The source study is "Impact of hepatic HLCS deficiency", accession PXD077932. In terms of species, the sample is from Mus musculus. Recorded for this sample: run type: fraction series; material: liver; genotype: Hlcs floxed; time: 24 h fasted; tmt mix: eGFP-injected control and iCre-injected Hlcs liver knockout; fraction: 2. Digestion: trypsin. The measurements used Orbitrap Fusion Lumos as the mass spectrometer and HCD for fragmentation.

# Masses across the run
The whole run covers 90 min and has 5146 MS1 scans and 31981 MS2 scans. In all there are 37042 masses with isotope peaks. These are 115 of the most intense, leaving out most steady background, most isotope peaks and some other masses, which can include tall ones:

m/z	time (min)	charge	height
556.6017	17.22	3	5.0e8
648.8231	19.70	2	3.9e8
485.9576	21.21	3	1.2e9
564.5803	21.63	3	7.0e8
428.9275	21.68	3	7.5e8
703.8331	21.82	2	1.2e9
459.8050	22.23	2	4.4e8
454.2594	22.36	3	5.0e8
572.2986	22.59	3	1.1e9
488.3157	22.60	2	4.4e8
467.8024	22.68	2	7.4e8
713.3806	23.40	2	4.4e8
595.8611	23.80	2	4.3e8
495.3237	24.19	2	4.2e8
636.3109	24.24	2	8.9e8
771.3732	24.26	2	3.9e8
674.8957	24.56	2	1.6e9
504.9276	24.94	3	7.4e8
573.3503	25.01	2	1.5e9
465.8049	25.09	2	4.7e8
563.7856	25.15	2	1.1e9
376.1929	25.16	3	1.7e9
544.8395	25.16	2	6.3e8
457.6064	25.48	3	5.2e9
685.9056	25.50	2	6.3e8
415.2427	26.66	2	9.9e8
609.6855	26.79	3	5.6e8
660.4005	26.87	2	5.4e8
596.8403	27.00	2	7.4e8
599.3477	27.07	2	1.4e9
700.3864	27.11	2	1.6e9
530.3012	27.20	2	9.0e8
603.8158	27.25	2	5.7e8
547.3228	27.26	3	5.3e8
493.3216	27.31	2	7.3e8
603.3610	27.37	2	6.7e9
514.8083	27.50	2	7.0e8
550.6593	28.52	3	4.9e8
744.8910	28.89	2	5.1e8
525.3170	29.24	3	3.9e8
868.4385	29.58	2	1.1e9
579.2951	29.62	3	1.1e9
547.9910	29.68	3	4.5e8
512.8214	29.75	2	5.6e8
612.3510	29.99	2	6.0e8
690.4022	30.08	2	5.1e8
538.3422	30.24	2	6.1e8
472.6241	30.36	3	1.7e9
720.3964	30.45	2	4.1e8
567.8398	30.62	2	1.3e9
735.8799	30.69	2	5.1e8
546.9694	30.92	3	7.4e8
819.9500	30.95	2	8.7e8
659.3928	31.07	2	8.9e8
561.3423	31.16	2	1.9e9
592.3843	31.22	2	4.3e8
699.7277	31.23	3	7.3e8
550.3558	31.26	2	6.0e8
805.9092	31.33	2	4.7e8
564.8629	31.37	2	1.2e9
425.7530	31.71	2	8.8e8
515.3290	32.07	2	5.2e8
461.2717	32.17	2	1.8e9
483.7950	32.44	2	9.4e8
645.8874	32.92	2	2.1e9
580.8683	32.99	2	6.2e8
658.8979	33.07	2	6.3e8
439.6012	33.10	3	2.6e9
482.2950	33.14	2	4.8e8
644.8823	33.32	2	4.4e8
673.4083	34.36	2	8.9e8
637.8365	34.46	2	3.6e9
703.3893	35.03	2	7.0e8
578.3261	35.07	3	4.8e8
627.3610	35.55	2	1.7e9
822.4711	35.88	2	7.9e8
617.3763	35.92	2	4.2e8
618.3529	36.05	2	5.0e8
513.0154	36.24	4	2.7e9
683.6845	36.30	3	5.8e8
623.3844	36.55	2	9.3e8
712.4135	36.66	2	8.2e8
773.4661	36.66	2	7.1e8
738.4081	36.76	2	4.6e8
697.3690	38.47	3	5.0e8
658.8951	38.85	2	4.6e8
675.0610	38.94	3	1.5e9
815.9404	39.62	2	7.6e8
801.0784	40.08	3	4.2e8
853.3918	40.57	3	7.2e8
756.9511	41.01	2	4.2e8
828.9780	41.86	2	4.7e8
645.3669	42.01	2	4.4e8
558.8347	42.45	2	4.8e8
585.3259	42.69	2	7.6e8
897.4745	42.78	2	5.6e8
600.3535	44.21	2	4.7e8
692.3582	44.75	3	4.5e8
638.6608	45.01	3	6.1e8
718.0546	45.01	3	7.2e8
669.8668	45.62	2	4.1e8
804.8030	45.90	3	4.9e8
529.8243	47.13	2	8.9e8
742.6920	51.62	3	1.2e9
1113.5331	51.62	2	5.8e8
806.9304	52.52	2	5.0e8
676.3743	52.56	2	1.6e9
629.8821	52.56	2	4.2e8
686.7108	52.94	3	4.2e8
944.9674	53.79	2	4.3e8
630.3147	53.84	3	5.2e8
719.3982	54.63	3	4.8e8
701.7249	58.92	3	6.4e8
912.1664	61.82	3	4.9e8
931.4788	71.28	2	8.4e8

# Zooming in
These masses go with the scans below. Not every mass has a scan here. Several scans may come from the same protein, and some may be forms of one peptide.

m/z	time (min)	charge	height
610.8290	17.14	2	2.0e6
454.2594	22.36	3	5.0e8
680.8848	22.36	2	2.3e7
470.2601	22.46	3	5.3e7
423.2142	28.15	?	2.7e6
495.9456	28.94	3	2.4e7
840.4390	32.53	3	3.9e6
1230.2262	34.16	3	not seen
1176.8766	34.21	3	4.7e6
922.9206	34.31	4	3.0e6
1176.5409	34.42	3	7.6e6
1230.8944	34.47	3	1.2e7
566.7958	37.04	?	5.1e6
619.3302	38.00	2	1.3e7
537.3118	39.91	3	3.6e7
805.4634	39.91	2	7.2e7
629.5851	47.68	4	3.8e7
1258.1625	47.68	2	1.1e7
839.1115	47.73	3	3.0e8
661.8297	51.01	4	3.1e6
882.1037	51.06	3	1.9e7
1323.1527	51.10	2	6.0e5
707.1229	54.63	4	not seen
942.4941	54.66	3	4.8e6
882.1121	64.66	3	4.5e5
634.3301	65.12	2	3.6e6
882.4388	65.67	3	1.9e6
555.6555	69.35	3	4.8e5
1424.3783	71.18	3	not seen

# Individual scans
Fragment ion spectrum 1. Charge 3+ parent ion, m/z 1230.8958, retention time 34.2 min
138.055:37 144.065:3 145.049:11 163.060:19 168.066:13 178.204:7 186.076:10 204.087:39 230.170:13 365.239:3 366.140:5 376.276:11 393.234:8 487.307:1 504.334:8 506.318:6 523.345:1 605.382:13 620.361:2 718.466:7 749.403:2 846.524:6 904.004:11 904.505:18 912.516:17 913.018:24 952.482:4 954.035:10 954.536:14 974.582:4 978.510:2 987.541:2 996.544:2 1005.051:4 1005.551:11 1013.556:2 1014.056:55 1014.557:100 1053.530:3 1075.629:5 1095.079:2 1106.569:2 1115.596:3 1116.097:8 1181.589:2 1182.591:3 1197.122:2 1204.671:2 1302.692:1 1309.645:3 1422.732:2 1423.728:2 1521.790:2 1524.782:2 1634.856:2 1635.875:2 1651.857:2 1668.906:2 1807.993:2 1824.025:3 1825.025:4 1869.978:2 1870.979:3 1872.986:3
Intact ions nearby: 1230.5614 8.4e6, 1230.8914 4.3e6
Annotated peaks: 376.28 is y1; 504.33 is y2; 605.38 is y3; 718.47 is y4; 846.52 is y5; 974.58 is y6; 1075.63 is y7; 1204.67 is y8; 393.23 is b1; 506.32 is b2; 620.36 is b3; 749.40 is b4; 978.51 is b6; 1106.57 is b7; 487.31 is y2-NH3; 1302.69 is b9-H2O; 365.24 is a1; 138.06 is oxonium HexNAc fragment; 144.07 is oxonium HexNAc fragment; 168.07 is oxonium HexNAc-2H2O; 186.08 is oxonium HexNAc-H2O; 204.09 is oxonium HexNAc; 366.14 is oxonium HexHexNAc; 912.52 is Y0++; 1014.06 is Y1++; 1115.60 is Y2++; 1824.03 is Y0; 230.17 is intact tag; 913.02 is Y0++ isotope; 1014.56 is Y1++ isotope; 1116.10 is Y2++ isotope; 1825.03 is Y0 isotope
Candidates:
1. [TMT6plex]-YLN[Glycan:HexNAc2Hex9]ETQQLTQK[TMT6plex] with an M+2 precursor, probability 0.90
Source protein: Murinoglobulin-1 (Mug1, P28665)

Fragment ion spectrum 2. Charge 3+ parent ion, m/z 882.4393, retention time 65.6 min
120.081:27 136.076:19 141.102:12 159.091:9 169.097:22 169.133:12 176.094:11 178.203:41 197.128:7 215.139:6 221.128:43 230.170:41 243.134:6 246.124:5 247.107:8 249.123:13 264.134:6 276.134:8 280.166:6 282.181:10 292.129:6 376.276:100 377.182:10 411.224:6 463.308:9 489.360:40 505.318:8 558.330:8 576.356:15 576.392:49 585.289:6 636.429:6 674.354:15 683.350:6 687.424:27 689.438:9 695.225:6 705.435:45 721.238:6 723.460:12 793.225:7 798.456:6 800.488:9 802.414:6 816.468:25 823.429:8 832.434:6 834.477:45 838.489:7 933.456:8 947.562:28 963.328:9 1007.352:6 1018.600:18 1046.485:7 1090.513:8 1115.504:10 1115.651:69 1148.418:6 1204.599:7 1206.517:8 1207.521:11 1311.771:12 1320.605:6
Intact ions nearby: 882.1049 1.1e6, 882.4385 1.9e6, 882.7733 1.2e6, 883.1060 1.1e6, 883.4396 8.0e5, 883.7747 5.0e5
Annotated peaks: no assignments
Candidates: unassigned

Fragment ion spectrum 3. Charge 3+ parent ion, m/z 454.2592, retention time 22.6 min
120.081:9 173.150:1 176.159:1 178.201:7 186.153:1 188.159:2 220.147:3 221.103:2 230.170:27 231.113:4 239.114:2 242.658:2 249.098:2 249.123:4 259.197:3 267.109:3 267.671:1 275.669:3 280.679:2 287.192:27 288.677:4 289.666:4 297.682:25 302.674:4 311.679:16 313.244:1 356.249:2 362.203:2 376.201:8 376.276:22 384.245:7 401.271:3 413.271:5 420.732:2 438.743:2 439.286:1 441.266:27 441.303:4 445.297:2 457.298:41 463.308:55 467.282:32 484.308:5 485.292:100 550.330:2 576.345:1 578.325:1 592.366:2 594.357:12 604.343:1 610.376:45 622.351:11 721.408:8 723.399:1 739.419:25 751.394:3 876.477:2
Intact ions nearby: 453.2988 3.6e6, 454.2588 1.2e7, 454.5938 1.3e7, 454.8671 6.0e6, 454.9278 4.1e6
Annotated peaks: 376.28 is y1; 463.31 is y2; 610.38 is y3; 739.42 is y4; 876.48 is y5; 438.74 is y5++; 287.19 is b1; 384.25 is b2; 485.29 is b3; 622.35 is b4; 311.68 is b4++; 751.39 is b5; 376.20 is b5++; 445.30 is y2-H2O; 592.37 is y3-H2O; 721.41 is y4-H2O; 467.28 is b3-H2O; 604.34 is b4-H2O; 302.67 is b4-H2O++; 259.20 is a1; 356.25 is a2; 457.30 is a3; 594.36 is a4; 723.40 is a5; 221.10 is int TH-H2O; 239.11 is int TH; 249.10 is int HE-H2O; 267.11 is int HE; 120.08 is immonium F; 230.17 is intact tag
Candidates:
1. [TMT6plex]-GPTHEFSK[TMT6plex], probability 0.99
Source protein: Murinoglobulin-1 (Mug1, P28665) (or a close relative)

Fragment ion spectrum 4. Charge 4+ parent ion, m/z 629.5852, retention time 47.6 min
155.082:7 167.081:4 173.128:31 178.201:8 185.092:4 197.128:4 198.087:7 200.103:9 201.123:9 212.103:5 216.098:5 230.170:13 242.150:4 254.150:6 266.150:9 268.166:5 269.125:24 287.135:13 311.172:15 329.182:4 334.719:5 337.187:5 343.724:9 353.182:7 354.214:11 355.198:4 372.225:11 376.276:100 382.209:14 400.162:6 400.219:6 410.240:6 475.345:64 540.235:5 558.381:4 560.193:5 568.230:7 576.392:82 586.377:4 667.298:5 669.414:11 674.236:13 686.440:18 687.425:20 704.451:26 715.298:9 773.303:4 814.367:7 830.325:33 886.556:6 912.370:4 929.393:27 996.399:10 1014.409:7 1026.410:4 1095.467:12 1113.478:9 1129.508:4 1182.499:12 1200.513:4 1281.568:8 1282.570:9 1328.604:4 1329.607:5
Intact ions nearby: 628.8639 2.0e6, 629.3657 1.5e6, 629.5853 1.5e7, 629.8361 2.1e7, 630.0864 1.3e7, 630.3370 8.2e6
Annotated peaks: 376.28 is y1; 475.35 is y2; 576.39 is y3; 704.45 is y4; 200.10 is b3; 287.14 is b4; 400.22 is b5; 1328.60 is b13; 558.38 is y3-H2O; 686.44 is y4-H2O; 687.43 is y4-NH3; 343.72 is y4-H2O++; 886.56 is y6-H2O; 269.13 is b4-H2O; 382.21 is b5-H2O; 372.23 is a5; 167.08 is int PS-H2O; 173.13 is int SI-CO; 185.09 is int PS; 198.09 is int GAS-H2O; 201.12 is int SI; 216.10 is int GAS; 242.15 is int LQ; 311.17 is int SLQ-H2O; 329.18 is int SLQ; 400.16 is int HFD; 560.19 is int C[Carbamidomethyl]HFD; 230.17 is intact tag; 1329.61 is b13 isotope
Candidates:
1. AGASIVGVNC[Carbamidomethyl]HFDPSVSLQTVK[TMT6plex], probability 0.90
Source protein: Betaine--homocysteine S-methyltransferase 1 (Bhmt, O35490)

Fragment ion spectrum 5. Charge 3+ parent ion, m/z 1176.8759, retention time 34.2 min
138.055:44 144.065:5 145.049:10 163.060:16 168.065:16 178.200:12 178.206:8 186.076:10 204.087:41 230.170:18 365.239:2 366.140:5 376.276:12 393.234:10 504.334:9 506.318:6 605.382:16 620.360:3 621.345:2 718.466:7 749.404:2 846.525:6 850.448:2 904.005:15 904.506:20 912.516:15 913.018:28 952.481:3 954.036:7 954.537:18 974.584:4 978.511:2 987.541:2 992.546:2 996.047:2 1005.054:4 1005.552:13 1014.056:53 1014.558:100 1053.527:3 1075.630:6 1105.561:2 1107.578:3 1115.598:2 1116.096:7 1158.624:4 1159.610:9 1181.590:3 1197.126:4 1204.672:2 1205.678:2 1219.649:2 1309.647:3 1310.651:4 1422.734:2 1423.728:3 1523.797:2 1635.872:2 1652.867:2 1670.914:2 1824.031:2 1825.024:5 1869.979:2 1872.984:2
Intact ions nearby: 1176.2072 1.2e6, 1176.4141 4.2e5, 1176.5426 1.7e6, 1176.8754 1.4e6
Annotated peaks: 376.28 is y1; 504.33 is y2; 605.38 is y3; 718.47 is y4; 846.53 is y5; 974.58 is y6; 1075.63 is y7; 1204.67 is y8; 393.23 is b1; 506.32 is b2; 620.36 is b3; 749.40 is b4; 850.45 is b5; 978.51 is b6; 1219.65 is b8; 365.24 is a1; 138.06 is oxonium HexNAc fragment; 144.07 is oxonium HexNAc fragment; 168.07 is oxonium HexNAc-2H2O; 186.08 is oxonium HexNAc-H2O; 204.09 is oxonium HexNAc; 366.14 is oxonium HexHexNAc; 912.52 is Y0++; 1014.06 is Y1++; 1115.60 is Y2++; 1824.03 is Y0; 230.17 is intact tag; 913.02 is Y0++ isotope; 1014.56 is Y1++ isotope; 1116.10 is Y2++ isotope; 1205.68 is y8 isotope; 1825.02 is Y0 isotope
Candidates:
1. [TMT6plex]-YLN[Glycan:HexNAc2Hex8]ETQQLTQK[TMT6plex] with an M+2 precursor, probability 0.90
Source protein: Murinoglobulin-1 (Mug1, P28665)

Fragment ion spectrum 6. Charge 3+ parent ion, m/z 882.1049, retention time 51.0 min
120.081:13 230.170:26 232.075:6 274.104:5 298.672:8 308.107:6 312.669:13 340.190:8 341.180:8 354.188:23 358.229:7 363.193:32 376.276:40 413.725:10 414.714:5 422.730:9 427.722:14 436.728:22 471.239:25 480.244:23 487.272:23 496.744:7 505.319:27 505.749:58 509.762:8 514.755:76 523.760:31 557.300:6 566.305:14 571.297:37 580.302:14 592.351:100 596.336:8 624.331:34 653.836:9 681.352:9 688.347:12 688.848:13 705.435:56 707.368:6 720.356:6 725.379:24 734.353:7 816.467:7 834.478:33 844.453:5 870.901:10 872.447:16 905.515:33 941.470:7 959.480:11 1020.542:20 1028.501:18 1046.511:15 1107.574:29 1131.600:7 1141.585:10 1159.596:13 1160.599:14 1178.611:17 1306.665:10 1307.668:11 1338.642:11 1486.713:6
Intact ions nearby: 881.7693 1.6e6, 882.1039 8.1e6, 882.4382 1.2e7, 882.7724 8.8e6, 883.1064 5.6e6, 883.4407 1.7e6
Annotated peaks: 376.28 is y1; 505.32 is y2; 592.35 is y3; 705.44 is y4; 834.48 is y5; 905.52 is y6; 1020.54 is y7; 1107.57 is y8; 1178.61 is y9; 1338.64 is y10; 358.23 is b1; 487.27 is b2; 624.33 is b3; 312.67 is b3++; 725.38 is b4; 363.19 is b4++; 872.45 is b5; 436.73 is b5++; 959.48 is b6; 480.24 is b6++; 1046.51 is b7; 523.76 is b7++; 1159.60 is b8; 580.30 is b8++; 1306.67 is b9; 653.84 is b9++; 816.47 is y5-H2O; 1160.60 is y9-H2O; 734.35 is y11-H2O++; 707.37 is b4-H2O; 354.19 is b4-H2O++; 427.72 is b5-H2O++; 941.47 is b6-H2O; 471.24 is b6-H2O++; 1028.50 is b7-H2O; 514.76 is b7-H2O++; 1141.59 is b8-H2O; 571.30 is b8-H2O++; 596.34 is a3; 844.45 is a5; 1131.60 is a8; 232.08 is int C[Carbamidomethyl]A; 274.10 is int ASD; 308.11 is int FC[Carbamidomethyl]; 120.08 is immonium F; 230.17 is intact tag; 1307.67 is b9 isotope
Candidates:
1. [TMT6plex]-QEHTFSSLFC[Carbamidomethyl]ASDAEISEK[TMT6plex], probability 0.99
Source protein: Murinoglobulin-1 (Mug1, P28665)

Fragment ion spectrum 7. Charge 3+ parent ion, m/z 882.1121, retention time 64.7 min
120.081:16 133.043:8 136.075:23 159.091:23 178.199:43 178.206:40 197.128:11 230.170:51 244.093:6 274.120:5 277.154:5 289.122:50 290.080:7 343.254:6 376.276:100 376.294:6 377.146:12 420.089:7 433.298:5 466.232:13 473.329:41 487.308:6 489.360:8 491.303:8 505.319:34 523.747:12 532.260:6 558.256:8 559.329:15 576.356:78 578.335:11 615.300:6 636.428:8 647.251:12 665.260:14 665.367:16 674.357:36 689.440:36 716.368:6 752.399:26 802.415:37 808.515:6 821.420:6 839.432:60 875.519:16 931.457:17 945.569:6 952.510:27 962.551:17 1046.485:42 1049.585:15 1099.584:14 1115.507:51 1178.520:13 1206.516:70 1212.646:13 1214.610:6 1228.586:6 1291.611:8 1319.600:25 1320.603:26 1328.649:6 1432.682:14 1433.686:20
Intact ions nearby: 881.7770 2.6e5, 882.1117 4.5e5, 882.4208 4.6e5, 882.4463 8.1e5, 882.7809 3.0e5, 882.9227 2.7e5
Annotated peaks: 376.28 is y1; 505.32 is y2; 576.36 is y3; 689.44 is y4; 875.52 is y5; 962.55 is y6; 1049.59 is y7; 1212.65 is y8; 343.25 is b1; 559.33 is b3; 674.36 is b4; 802.42 is b5; 931.46 is b6; 1046.49 is b7; 1206.52 is b8; 1319.60 is b9; 1432.68 is b10; 487.31 is y2-H2O; 1178.52 is a8; 1291.61 is a9; 244.09 is int DQ; 274.12 is int C[Carbamidomethyl]I; 277.15 is int LY; 133.04 is immonium C(cam); 136.08 is immonium Y; 159.09 is immonium W; 230.17 is intact tag; 1320.60 is b9 isotope; 1433.69 is b10 isotope
Candidates:
1. [TMT6plex]-LSEDQEDC[Carbamidomethyl]ILYSSWLAEK[TMT6plex], probability 0.99
Source protein: Murinoglobulin-1 (Mug1, P28665)

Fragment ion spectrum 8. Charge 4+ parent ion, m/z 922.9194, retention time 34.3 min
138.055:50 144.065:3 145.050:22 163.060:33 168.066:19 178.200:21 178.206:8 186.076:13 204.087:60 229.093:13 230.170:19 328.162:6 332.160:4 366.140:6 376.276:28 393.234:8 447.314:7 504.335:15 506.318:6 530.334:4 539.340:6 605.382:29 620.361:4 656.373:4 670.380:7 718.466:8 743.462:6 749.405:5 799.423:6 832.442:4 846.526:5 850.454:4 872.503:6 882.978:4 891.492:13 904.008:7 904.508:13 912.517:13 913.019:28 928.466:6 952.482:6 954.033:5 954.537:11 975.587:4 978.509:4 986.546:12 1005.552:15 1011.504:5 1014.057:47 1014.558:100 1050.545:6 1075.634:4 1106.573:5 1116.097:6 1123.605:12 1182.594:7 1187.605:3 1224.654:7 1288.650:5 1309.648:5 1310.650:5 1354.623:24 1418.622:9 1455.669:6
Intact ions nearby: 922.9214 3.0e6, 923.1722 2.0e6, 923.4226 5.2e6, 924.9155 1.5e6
Annotated peaks: 376.28 is y1; 504.34 is y2; 605.38 is y3; 718.47 is y4; 846.53 is y5; 1075.63 is y7; 393.23 is b1; 506.32 is b2; 620.36 is b3; 749.41 is b4; 850.45 is b5; 978.51 is b6; 1106.57 is b7; 832.44 is b5-H2O; 138.06 is oxonium HexNAc fragment; 144.07 is oxonium HexNAc fragment; 168.07 is oxonium HexNAc-2H2O; 186.08 is oxonium HexNAc-H2O; 204.09 is oxonium HexNAc; 366.14 is oxonium HexHexNAc; 912.52 is Y0++; 1014.06 is Y1++; 230.17 is intact tag; 913.02 is Y0++ isotope; 1014.56 is Y1++ isotope
Candidates:
1. [TMT6plex]-YLN[Glycan:HexNAc2Hex9]ETQQLTQK[TMT6plex], probability 0.90
Source protein: Murinoglobulin-1 (Mug1, P28665)

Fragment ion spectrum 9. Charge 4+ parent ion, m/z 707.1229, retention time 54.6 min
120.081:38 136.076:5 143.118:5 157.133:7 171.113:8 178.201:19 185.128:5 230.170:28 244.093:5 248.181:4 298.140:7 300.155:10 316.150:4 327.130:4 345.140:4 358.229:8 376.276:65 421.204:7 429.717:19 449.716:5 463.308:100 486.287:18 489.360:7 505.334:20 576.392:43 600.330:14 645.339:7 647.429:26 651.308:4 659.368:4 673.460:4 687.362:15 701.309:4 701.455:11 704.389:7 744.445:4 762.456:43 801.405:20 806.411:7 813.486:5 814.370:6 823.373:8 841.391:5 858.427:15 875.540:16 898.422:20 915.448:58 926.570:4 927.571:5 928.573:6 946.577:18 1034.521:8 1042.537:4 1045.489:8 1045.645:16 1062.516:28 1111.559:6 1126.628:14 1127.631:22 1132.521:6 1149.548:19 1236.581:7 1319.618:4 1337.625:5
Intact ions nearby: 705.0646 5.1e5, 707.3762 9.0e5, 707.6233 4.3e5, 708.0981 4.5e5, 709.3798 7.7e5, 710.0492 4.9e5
Annotated peaks: 376.28 is y1; 463.31 is y2; 576.39 is y3; 647.43 is y4; 762.46 is y5; 875.54 is y6; 946.58 is y7; 1045.65 is y8; 358.23 is b1; 486.29 is b2; 600.33 is b3; 687.36 is b4; 801.41 is b5; 858.43 is b6; 915.45 is b7; 1062.52 is b8; 1149.55 is b9; 1236.58 is b10; 1337.63 is b11; 744.45 is y5-H2O; 928.57 is y7-H2O; 898.42 is b7-NH3; 1045.49 is b8-NH3; 1132.52 is b9-NH3; 1319.62 is b11-H2O; 659.37 is a4; 1034.52 is a8; 143.12 is int VA-CO; 157.13 is int AL-CO; 171.11 is int VA; 185.13 is int AL; 244.09 is int QD; 298.14 is int DTV-H2O; 300.16 is int ALD; 316.15 is int DTV; 327.13 is int TQD-H2O; 345.14 is int TQD; 120.08 is immonium F; 230.17 is intact tag
Candidates:
1. [TMT6plex]-QQNSNGGFSSTQDTVVALDALSK[TMT6plex], probability 0.99
Source protein: Murinoglobulin-1 (Mug1, P28665) (or a close relative)

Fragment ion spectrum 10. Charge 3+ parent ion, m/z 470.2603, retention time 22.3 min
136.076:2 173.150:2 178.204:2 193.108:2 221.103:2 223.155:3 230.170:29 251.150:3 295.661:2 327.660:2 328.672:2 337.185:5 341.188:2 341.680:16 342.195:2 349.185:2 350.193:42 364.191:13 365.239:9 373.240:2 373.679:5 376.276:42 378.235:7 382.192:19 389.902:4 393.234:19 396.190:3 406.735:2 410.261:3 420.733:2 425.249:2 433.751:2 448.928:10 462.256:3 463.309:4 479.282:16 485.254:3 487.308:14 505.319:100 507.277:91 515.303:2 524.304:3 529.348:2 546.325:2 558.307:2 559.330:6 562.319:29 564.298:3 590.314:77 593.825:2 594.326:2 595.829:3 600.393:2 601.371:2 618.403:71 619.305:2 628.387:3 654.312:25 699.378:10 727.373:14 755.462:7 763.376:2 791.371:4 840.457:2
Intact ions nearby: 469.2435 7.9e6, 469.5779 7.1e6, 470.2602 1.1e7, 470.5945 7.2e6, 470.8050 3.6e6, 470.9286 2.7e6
Annotated peaks: 376.28 is y1; 505.32 is y2; 618.40 is y3; 755.46 is y4; 378.24 is y4++; 393.23 is b1; 507.28 is b2; 654.31 is b3; 791.37 is b4; 396.19 is b4++; 487.31 is y2-H2O; 600.39 is y3-H2O; 601.37 is y3-NH3; 590.31 is b3-CH4SO; 727.37 is b4-CH4SO; 840.46 is b5-CH4SO; 365.24 is a1; 479.28 is a2; 763.38 is a4; 448.93 is prec-CH4SO+++; 223.16 is int HL-CO; 251.15 is int HL; 136.08 is immonium Y; 230.17 is intact tag
Candidates:
1. [TMT6plex]-YNM[Oxidation]HLEK[TMT6plex], probability 0.99
Source protein: Murinoglobulin-1 (Mug1, P28665) (or a close relative)

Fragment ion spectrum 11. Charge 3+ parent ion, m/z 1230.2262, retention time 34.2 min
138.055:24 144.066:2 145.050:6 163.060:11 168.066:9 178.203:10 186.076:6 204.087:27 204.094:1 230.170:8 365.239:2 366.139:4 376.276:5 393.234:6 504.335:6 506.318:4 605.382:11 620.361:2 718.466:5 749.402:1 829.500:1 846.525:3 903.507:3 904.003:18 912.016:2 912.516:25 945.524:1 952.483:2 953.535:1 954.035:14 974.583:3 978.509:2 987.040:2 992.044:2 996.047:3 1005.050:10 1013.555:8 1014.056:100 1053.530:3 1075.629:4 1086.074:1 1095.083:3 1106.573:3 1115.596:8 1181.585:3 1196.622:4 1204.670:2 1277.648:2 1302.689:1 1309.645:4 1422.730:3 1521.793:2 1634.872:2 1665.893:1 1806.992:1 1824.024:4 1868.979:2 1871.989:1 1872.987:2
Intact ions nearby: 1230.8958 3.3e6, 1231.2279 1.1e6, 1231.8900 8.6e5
Annotated peaks: 376.28 is y1; 504.34 is y2; 605.38 is y3; 718.47 is y4; 846.53 is y5; 974.58 is y6; 1075.63 is y7; 1204.67 is y8; 393.23 is b1; 506.32 is b2; 620.36 is b3; 749.40 is b4; 978.51 is b6; 1106.57 is b7; 829.50 is y5-NH3; 1302.69 is b9-H2O; 365.24 is a1; 138.06 is oxonium HexNAc fragment; 144.07 is oxonium HexNAc fragment; 168.07 is oxonium HexNAc-2H2O; 186.08 is oxonium HexNAc-H2O; 204.09 is oxonium HexNAc; 366.14 is oxonium HexHexNAc; 912.52 is Y0++; 1014.06 is Y1++; 1115.60 is Y2++; 1196.62 is Y3++; 1277.65 is Y4++; 1824.02 is Y0; 230.17 is intact tag
Candidates:
1. [TMT6plex]-YLN[Glycan:HexNAc2Hex9]ETQQLTQK[TMT6plex], probability 0.90
Source protein: Murinoglobulin-1 (Mug1, P28665)

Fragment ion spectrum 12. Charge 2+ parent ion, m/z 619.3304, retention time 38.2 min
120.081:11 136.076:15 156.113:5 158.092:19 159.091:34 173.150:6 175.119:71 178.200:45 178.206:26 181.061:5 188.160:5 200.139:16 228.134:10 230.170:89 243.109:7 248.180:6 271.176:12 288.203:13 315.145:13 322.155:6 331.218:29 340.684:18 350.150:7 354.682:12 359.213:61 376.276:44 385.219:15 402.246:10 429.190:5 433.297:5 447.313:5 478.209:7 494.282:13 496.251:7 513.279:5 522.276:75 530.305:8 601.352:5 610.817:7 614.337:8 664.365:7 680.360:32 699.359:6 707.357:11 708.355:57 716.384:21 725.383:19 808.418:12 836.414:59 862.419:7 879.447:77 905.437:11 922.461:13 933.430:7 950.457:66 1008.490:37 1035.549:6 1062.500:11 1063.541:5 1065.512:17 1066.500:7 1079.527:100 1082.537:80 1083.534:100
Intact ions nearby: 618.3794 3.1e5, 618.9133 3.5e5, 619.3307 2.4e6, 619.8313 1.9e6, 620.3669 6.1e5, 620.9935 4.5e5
Annotated peaks: 175.12 is y1; 288.20 is y2; 402.25 is y3; 530.31 is y4; 716.38 is y5; 879.45 is y6; 359.21 is b1; 522.28 is b2; 708.36 is b3; 836.41 is b4; 950.46 is b5; 1063.54 is b6; 158.09 is y1-NH3; 271.18 is y2-NH3; 385.22 is y3-NH3; 513.28 is y4-NH3; 699.36 is y5-NH3; 862.42 is y6-NH3; 933.43 is b5-NH3; 331.22 is a1; 494.28 is a2; 680.36 is a3; 808.42 is a4; 922.46 is a5; 1035.55 is a6; 610.82 is prec-NH3++; 200.14 is int NL-CO; 228.13 is int NL; 243.11 is int QN; 315.15 is int WQ; 322.16 is int YW-CO; 350.15 is int YW; 429.19 is int WQN; 478.21 is int YWQ; 136.08 is immonium Y; 159.09 is immonium W; 230.17 is intact tag
Candidates:
1. [TMT6plex]-EYWQNLR, probability 0.99
Source protein: Betaine--homocysteine S-methyltransferase 1 (Bhmt, O35490)

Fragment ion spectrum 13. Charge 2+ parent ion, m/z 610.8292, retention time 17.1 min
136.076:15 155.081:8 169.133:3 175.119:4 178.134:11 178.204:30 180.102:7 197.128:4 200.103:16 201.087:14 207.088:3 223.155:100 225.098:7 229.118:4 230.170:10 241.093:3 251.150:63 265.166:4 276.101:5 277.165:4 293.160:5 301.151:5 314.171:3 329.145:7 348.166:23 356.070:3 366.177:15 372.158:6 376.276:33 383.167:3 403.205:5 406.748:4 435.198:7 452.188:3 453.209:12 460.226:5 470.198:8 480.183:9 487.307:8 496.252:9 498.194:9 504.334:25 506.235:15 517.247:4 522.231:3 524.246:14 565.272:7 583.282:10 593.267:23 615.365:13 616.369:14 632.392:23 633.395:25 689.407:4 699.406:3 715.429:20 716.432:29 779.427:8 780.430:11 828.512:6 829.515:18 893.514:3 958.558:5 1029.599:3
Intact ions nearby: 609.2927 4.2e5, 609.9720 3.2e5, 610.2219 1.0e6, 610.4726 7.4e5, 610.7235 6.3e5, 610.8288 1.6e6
Annotated peaks: 376.28 is y1; 504.33 is y2; 632.39 is y3; 779.43 is y4; 200.10 is b3; 329.15 is b4; 487.31 is y2-NH3; 615.37 is y3-NH3; 715.43 is y4-CH4SO; 828.51 is y5-CH4SO; 301.15 is a4; 230.17 is intact tag
Candidates:
1. GAAELM[Oxidation]QQK[TMT6plex], probability 0.99
Source protein: Betaine--homocysteine S-methyltransferase 1 (Bhmt, O35490)

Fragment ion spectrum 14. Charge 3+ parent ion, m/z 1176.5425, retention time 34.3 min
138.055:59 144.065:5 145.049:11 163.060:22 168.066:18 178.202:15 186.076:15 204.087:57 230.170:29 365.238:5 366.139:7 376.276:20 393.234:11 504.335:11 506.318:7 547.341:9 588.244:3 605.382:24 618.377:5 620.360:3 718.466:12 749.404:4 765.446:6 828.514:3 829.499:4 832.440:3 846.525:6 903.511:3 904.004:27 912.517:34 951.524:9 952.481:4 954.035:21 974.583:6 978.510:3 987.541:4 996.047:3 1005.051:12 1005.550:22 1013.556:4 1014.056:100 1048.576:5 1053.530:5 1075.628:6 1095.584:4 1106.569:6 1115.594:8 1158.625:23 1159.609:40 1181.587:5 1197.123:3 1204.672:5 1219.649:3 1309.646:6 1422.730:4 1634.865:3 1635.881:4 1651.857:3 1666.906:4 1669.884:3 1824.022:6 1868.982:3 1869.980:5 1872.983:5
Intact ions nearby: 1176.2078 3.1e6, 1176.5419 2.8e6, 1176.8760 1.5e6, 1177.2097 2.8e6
Annotated peaks: 376.28 is y1; 504.34 is y2; 605.38 is y3; 718.47 is y4; 846.53 is y5; 974.58 is y6; 1075.63 is y7; 1204.67 is y8; 393.23 is b1; 506.32 is b2; 620.36 is b3; 749.40 is b4; 978.51 is b6; 1106.57 is b7; 1219.65 is b8; 828.51 is y5-H2O; 829.50 is y5-NH3; 832.44 is b5-H2O; 365.24 is a1; 138.06 is oxonium HexNAc fragment; 144.07 is oxonium HexNAc fragment; 168.07 is oxonium HexNAc-2H2O; 186.08 is oxonium HexNAc-H2O; 204.09 is oxonium HexNAc; 366.14 is oxonium HexHexNAc; 912.52 is Y0++; 1014.06 is Y1++; 1115.59 is Y2++; 1824.02 is Y0; 230.17 is intact tag
Candidates:
1. [TMT6plex]-YLN[Glycan:HexNAc2Hex8]ETQQLTQK[TMT6plex] with an M+1 precursor, probability 0.90
Source protein: Murinoglobulin-1 (Mug1, P28665)

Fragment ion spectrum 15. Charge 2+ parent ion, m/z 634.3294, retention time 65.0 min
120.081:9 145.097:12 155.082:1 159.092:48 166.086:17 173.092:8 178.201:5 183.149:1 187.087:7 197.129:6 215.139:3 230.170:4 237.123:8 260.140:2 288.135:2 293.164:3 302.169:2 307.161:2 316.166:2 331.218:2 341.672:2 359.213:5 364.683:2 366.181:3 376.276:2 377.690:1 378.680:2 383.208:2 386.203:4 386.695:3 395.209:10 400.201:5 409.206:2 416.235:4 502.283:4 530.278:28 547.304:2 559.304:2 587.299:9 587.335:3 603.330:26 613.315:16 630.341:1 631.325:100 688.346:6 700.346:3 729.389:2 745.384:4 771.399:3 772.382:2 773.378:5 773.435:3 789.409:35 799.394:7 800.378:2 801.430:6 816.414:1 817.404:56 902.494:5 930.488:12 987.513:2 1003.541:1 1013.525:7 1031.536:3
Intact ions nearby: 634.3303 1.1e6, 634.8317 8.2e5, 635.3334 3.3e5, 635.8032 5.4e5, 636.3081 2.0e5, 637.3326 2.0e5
Annotated peaks: 166.09 is y1; 237.12 is y2; 359.21 is b1; 416.24 is b2; 530.28 is b3; 631.33 is b4; 817.40 is b5; 930.49 is b6; 1031.54 is b7; 613.32 is b4-H2O; 799.39 is b5-H2O; 800.38 is b5-NH3; 1013.53 is b7-H2O; 331.22 is a1; 502.28 is a3; 603.33 is a4; 789.41 is a5; 902.49 is a6; 1003.54 is a7; 145.10 is int TA-CO; 155.08 is int TA-H2O; 173.09 is int TA; 197.13 is int LT-H2O; 215.14 is int LT; 260.14 is int TW-CO; 288.14 is int TW; 120.08 is immonium F; 159.09 is immonium W; 230.17 is intact tag
Candidates:
1. [TMT6plex]-EGNTWLTAF, probability 0.99
Source protein: Murinoglobulin-1 (Mug1, P28665) (or a close relative)

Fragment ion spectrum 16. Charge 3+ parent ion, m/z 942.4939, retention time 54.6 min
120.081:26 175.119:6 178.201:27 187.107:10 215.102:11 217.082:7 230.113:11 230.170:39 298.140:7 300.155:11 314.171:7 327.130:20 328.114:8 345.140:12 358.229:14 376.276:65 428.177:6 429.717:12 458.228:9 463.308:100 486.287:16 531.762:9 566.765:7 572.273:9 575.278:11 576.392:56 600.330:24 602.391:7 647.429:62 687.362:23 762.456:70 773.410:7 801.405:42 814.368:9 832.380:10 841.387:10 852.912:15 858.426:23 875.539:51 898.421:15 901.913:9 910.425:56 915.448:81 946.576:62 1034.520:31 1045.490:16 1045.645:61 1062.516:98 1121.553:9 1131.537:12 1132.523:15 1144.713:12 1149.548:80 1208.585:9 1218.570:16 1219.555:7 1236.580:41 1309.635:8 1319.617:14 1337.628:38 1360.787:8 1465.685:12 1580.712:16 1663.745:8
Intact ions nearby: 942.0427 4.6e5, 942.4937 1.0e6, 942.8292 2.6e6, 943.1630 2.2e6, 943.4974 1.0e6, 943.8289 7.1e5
The same neutral mass as scan 9, at another charge and at about the same time. Recurring here: scan 9's y1, y2, y3, y4, y5, y6, y7 and y8.
Annotated peaks: 376.28 is y1; 463.31 is y2; 576.39 is y3; 647.43 is y4; 762.46 is y5; 875.54 is y6; 946.58 is y7; 1045.65 is y8; 1144.71 is y9; 1360.79 is y11; 358.23 is b1; 486.29 is b2; 600.33 is b3; 687.36 is b4; 801.41 is b5; 858.43 is b6; 915.45 is b7; 1062.52 is b8; 1149.55 is b9; 1236.58 is b10; 1337.63 is b11; 1465.69 is b12; 1580.71 is b13; 898.42 is b7-NH3; 1045.49 is b8-NH3; 1131.54 is b9-H2O; 1132.52 is b9-NH3; 1218.57 is b10-H2O; 1219.56 is b10-NH3; 1319.62 is b11-H2O; 1663.75 is b14-H2O; 773.41 is a5; 1034.52 is a8; 1121.55 is a9; 1208.59 is a10; 1309.64 is a11; 217.08 is int DT; 230.11 is int TQ; 300.16 is int ALD; 327.13 is int TQD-H2O; 345.14 is int TQD; 120.08 is immonium F; 230.17 is intact tag
Candidates:
1. [TMT6plex]-QQNSNGGFSSTQDTVVALDALSK[TMT6plex], probability 0.99
Source protein: Murinoglobulin-1 (Mug1, P28665) (or a close relative)

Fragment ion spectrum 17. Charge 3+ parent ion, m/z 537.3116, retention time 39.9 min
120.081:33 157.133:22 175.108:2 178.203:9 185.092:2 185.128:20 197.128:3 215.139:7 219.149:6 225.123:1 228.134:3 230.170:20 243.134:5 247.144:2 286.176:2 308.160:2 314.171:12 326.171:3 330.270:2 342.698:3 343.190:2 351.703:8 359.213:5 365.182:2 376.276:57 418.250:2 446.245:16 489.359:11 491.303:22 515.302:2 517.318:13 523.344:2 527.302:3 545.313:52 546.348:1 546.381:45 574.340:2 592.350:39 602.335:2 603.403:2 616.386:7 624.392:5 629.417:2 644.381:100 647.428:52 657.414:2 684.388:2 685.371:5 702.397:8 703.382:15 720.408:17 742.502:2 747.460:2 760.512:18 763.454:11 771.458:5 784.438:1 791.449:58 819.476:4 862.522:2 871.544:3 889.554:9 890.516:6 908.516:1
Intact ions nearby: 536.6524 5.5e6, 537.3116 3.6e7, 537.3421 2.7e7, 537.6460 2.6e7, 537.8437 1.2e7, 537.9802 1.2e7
Annotated peaks: 376.28 is y1; 491.30 is y2; 592.35 is y3; 720.41 is y4; 819.48 is y5; 359.21 is b1; 446.25 is b2; 545.31 is b3; 644.38 is b4; 791.45 is b5; 890.52 is b6; 574.34 is y3-H2O; 702.40 is y4-H2O; 703.38 is y4-NH3; 351.70 is y4-H2O++; 527.30 is b3-H2O; 418.25 is a2; 517.32 is a3; 616.39 is a4; 763.45 is a5; 862.52 is a6; 219.15 is int VF-CO; 228.13 is int VQ; 247.14 is int VF; 286.18 is int SVV; 120.08 is immonium F; 230.17 is intact tag
Candidates:
1. [TMT6plex]-ESVVFVQTDK[TMT6plex], probability 0.99
Source protein: Murinoglobulin-1 (Mug1, P28665) (or a close relative)

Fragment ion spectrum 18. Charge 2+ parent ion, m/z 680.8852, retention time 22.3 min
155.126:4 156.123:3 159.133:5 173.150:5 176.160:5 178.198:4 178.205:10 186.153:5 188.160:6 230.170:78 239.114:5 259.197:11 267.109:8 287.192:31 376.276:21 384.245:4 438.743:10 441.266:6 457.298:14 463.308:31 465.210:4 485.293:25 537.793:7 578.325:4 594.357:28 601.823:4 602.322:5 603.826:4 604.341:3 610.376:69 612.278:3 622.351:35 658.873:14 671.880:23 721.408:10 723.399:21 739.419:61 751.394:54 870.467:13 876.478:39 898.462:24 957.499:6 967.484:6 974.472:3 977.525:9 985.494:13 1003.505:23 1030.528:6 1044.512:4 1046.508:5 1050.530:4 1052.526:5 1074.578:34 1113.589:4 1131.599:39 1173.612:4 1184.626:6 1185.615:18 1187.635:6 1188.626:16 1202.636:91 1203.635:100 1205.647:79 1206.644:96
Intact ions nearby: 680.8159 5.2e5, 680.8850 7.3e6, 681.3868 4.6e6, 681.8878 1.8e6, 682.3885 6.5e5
The same neutral mass as scan 3, in a different charge state and at about the same time. Shared peaks include scan 3's b4, b5, y1, y2, y3, y4, y5 and y5++.
Annotated peaks: 376.28 is y1; 463.31 is y2; 610.38 is y3; 739.42 is y4; 876.48 is y5; 438.74 is y5++; 977.53 is y6; 1074.58 is y7; 537.79 is y7++; 287.19 is b1; 384.25 is b2; 485.29 is b3; 622.35 is b4; 751.39 is b5; 898.46 is b6; 985.49 is b7; 721.41 is y4-H2O; 604.34 is b4-H2O; 967.48 is b7-H2O; 259.20 is a1; 457.30 is a3; 594.36 is a4; 723.40 is a5; 870.47 is a6; 957.50 is a7; 671.88 is prec-H2O++; 239.11 is int TH; 267.11 is int HE; 465.21 is int PTHE; 612.28 is int PTHEF; 230.17 is intact tag
Candidates:
1. [TMT6plex]-GPTHEFSK[TMT6plex], probability 0.99
Source protein: Murinoglobulin-1 (Mug1, P28665) (or a close relative)

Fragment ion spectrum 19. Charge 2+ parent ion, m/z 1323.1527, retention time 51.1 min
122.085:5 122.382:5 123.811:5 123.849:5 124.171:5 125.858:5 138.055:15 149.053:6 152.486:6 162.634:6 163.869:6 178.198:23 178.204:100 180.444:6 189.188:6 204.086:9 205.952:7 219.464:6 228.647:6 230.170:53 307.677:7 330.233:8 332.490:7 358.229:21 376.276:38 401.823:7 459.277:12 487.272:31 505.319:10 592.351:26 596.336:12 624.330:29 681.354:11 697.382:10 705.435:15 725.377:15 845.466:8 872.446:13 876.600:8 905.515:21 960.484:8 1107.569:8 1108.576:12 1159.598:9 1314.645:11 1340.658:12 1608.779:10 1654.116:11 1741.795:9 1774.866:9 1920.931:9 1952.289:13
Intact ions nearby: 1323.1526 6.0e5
Annotated peaks: 376.28 is y1; 505.32 is y2; 592.35 is y3; 705.44 is y4; 905.52 is y6; 1107.57 is y8; 358.23 is b1; 487.27 is b2; 624.33 is b3; 725.38 is b4; 872.45 is b5; 1159.60 is b8; 330.23 is a1; 459.28 is a2; 596.34 is a3; 697.38 is a4; 230.17 is intact tag; 1108.58 is y8 isotope
Candidates:
1. [TMT6plex]-QEHTFSSLFC[Carbamidomethyl]ASDAEISEK[TMT6plex] with an M+1 precursor, probability 0.99
Source protein: Murinoglobulin-1 (Mug1, P28665)

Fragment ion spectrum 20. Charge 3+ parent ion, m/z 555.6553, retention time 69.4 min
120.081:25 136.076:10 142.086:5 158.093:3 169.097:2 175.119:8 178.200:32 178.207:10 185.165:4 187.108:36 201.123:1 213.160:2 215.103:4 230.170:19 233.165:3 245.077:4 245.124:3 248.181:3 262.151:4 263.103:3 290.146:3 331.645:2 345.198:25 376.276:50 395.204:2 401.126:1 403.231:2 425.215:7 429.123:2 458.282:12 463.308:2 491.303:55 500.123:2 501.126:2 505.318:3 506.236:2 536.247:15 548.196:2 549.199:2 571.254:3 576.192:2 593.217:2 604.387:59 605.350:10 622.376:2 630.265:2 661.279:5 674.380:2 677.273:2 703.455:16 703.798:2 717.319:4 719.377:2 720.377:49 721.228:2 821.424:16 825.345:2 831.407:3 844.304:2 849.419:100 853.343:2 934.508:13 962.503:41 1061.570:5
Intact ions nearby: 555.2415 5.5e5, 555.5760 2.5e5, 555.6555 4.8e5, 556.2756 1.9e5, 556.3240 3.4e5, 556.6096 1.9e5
Annotated peaks: 376.28 is y1; 491.30 is y2; 604.39 is y3; 703.46 is y4; 403.23 is y8+++; 345.20 is b1; 458.28 is b2; 605.35 is b3; 720.38 is b4; 849.42 is b5; 962.50 is b6; 1061.57 is b7; 831.41 is b5-H2O; 821.42 is a5; 934.51 is a6; 185.17 is int LV-CO; 213.16 is int LV; 245.08 is int DE; 263.10 is int FD; 120.08 is immonium F; 230.17 is intact tag
Candidates:
1. [TMT6plex]-N[Deamidated]LFDELVLDK[TMT6plex], probability 0.99
Source protein: Murinoglobulin-1 (Mug1, P28665)

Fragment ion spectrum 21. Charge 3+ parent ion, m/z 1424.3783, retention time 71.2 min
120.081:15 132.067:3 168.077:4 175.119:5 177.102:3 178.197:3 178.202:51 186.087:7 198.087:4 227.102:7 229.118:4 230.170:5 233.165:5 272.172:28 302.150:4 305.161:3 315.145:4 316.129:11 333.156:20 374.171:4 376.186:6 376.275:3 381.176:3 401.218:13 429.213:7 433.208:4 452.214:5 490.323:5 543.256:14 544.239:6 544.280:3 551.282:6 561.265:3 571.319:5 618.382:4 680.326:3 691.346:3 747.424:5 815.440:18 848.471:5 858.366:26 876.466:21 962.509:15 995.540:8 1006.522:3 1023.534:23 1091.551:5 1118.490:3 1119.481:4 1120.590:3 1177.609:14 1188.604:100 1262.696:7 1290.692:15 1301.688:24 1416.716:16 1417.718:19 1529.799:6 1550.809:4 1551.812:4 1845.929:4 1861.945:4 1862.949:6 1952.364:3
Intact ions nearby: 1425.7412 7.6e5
Annotated peaks: 175.12 is y1; 272.17 is y2; 401.22 is y3; 571.32 is y5; 815.44 is y7; 962.51 is y8; 1091.55 is y9; 1188.60 is y10; 1301.69 is y11; 1416.72 is y12; 1529.80 is y13; 1861.95 is y16; 747.42 is b5-CH4SO; 1417.72 is prec-H2O+++; 186.09 is int QG; 227.10 is int PE; 229.12 is int ID; 302.15 is int PFG; 333.16 is int QGF; 374.17 is int PEF; 376.19 is int FID; 433.21 is int GFID; 544.28 is int PFGLE; 120.08 is immonium F; 230.17 is intact tag; 1862.95 is y16 isotope
Candidates:
1. [TMT6plex]-AYLM[Oxidation]SQPLAYHTPDC[Carbamidomethyl]GK[TMT6plex]QGFIDLPEFPFGLEPR with an M+2 precursor, probability 0.45
2. [TMT6plex]-AYLM[Oxidation]SQ[Deamidated]PLAYHTPDC[Carbamidomethyl]GK[TMT6plex]QGFIDLPEFPFGLEPR with an M+1 precursor, probability 0.30
3. [TMT6plex]-AYLM[Oxidation]SQPLAYHTPDC[Carbamidomethyl]GK[TMT6plex]Q[Deamidated]GFIDLPEFPFGLEPR with an M+1 precursor, probability 0.15
The extra dalton could be deamidation or an isotope peak.
Source protein: Betaine--homocysteine S-methyltransferase 1 (Bhmt, O35490)

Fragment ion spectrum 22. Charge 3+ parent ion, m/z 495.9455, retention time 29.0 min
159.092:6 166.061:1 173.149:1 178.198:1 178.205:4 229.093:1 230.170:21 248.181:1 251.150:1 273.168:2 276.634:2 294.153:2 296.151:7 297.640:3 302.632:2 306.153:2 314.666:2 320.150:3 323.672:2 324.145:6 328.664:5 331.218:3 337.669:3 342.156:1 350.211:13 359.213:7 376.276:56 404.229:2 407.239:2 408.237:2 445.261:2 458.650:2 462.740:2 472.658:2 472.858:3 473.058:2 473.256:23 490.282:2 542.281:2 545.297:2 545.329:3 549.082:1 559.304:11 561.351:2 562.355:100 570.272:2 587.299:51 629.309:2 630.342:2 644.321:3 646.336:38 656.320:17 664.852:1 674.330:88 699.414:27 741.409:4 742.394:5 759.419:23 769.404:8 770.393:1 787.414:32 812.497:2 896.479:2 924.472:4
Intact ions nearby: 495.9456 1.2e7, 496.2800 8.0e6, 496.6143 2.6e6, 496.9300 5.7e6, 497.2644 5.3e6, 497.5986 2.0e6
Annotated peaks: 376.28 is y1; 562.36 is y2; 699.41 is y3; 350.21 is y3++; 812.50 is y4; 359.21 is b1; 473.26 is b2; 587.30 is b3; 674.33 is b4; 787.41 is b5; 924.47 is b6; 462.74 is b6++; 545.33 is y2-NH3; 273.17 is y2-NH3++; 570.27 is b3-NH3; 656.32 is b4-H2O; 769.40 is b5-H2O; 770.39 is b5-NH3; 331.22 is a1; 445.26 is a2; 559.30 is a3; 646.34 is a4; 759.42 is a5; 896.48 is a6; 229.09 is int NN; 251.15 is int IH; 296.15 is int HW-CO; 324.15 is int HW; 159.09 is immonium W; 230.17 is intact tag
Candidates:
1. [TMT6plex]-ENNSIHWK[TMT6plex], probability 0.99
Source protein: Murinoglobulin-1 (Mug1, P28665)

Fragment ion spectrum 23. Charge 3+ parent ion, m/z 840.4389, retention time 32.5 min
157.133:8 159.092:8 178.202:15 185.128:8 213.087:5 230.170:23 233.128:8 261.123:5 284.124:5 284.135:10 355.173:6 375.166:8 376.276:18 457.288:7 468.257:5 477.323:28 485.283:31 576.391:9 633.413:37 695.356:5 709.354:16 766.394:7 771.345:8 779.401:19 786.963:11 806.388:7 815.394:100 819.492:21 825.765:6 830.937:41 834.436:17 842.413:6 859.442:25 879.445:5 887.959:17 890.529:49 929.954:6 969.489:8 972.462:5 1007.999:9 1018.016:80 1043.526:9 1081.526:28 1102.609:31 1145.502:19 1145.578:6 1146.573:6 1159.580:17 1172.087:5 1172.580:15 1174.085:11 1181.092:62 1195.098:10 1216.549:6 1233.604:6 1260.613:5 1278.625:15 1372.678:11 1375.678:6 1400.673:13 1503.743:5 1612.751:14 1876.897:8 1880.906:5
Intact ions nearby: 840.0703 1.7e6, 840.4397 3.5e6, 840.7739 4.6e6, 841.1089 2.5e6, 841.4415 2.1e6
Annotated peaks: 376.28 is y1; 477.32 is y2; 576.39 is y3; 633.41 is y4; 819.49 is y5; 890.53 is y6; 1102.61 is y8; 830.94 is y13++; 887.96 is y14++; 969.49 is y15++; 1018.02 is y16++; 185.13 is b2; 485.28 is b5; 859.44 is b8; 1043.53 is b10; 709.35 is b13++; 815.39 is b15++; 972.46 is b18++; 879.45 is y14-NH3++; 1159.58 is y19-NH3++; 1195.10 is y20-NH3++; 468.26 is b5-NH3; 842.41 is b8-NH3; 1400.67 is b13-NH3; 1612.75 is b15-NH3; 806.39 is b15-H2O++; 157.13 is a2; 457.29 is a5; 834.44 is prec-H2O+++; 213.09 is int PD; 233.13 is int PY-CO; 261.12 is int PY; 284.12 is int PDA; 375.17 is int PYN; 159.09 is immonium W; 230.17 is intact tag
Candidates:
1. IASGRPYNPSMSRPDAWGVTK[TMT6plex], probability 0.99
Source protein: Betaine--homocysteine S-methyltransferase 1 (Bhmt, O35490)

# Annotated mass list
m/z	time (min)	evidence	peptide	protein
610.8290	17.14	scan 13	GAAELM[Oxidation]QQK[TMT6plex]	Bhmt
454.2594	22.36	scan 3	[TMT6plex]-GPTHEFSK[TMT6plex]	Mug1 (or a close relative)
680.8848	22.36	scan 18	[TMT6plex]-GPTHEFSK[TMT6plex]	Mug1 (or a close relative)
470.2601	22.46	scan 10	[TMT6plex]-YNM[Oxidation]HLEK[TMT6plex]	Mug1 (or a close relative)
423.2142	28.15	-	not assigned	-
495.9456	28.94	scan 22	[TMT6plex]-ENNSIHWK[TMT6plex]	Mug1
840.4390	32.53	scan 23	IASGRPYNPSMSRPDAWGVTK[TMT6plex]	Bhmt
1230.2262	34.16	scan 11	[TMT6plex]-YLN[Glycan:HexNAc2Hex9]ETQQLTQK[TMT6plex]	Mug1
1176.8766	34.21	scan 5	[TMT6plex]-YLN[Glycan:HexNAc2Hex8]ETQQLTQK[TMT6plex] with an M+2 precursor	Mug1
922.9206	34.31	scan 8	[TMT6plex]-YLN[Glycan:HexNAc2Hex9]ETQQLTQK[TMT6plex]	Mug1
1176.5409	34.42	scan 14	[TMT6plex]-YLN[Glycan:HexNAc2Hex8]ETQQLTQK[TMT6plex] with an M+1 precursor	Mug1
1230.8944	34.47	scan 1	[TMT6plex]-YLN[Glycan:HexNAc2Hex9]ETQQLTQK[TMT6plex] with an M+2 precursor	Mug1
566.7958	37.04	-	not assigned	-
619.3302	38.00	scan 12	[TMT6plex]-EYWQNLR	Bhmt
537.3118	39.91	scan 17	[TMT6plex]-ESVVFVQTDK[TMT6plex]	Mug1 (or a close relative)
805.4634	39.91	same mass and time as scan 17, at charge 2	[TMT6plex]-ESVVFVQTDK[TMT6plex]	Mug1 (or a close relative)
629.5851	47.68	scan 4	AGASIVGVNC[Carbamidomethyl]HFDPSVSLQTVK[TMT6plex]	Bhmt
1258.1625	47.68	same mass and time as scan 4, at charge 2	AGASIVGVNC[Carbamidomethyl]HFDPSVSLQTVK[TMT6plex]	Bhmt
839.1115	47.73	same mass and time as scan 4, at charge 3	AGASIVGVNC[Carbamidomethyl]HFDPSVSLQTVK[TMT6plex]	Bhmt
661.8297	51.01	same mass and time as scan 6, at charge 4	[TMT6plex]-QEHTFSSLFC[Carbamidomethyl]ASDAEISEK[TMT6plex]	Mug1
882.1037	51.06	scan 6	[TMT6plex]-QEHTFSSLFC[Carbamidomethyl]ASDAEISEK[TMT6plex]	Mug1
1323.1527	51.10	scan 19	[TMT6plex]-QEHTFSSLFC[Carbamidomethyl]ASDAEISEK[TMT6plex] with an M+1 precursor	Mug1
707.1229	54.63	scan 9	[TMT6plex]-QQNSNGGFSSTQDTVVALDALSK[TMT6plex]	Mug1 (or a close relative)
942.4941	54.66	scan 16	[TMT6plex]-QQNSNGGFSSTQDTVVALDALSK[TMT6plex]	Mug1 (or a close relative)
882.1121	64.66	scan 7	[TMT6plex]-LSEDQEDC[Carbamidomethyl]ILYSSWLAEK[TMT6plex]	Mug1
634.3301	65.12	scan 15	[TMT6plex]-EGNTWLTAF	Mug1 (or a close relative)
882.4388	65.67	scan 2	not assigned	-
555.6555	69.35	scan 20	[TMT6plex]-N[Deamidated]LFDELVLDK[TMT6plex]	Mug1
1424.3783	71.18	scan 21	[TMT6plex]-AYLM[Oxidation]SQPLAYHTPDC[Carbamidomethyl]GK[TMT6plex]QGFIDLPEFPFGLEPR with an M+2 precursor (uncertain)	Bhmt

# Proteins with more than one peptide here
- Scans 1, 3, 5, 6, 7, 8, 9, 10, 11, 14, 15, 16, 17, 18, 19, 20 and 22: 10 peptides of Murinoglobulin-1 (Mug1, P28665). These scans cover residues 72-81, 109-116, 126-135, 627-644, 914-932, 991-1001, 1038-1046, 1179-1186, 1243-1265 and 1332-1338 of its 1476 residues. 5 of the peptides could also come from a close relative.
- Scans 4, 12, 13, 21 and 23: 5 peptides of Betaine--homocysteine S-methyltransferase 1 (Bhmt, O35490). These scans cover residues 208-229, 242-274 and 350-386 of its 407 residues.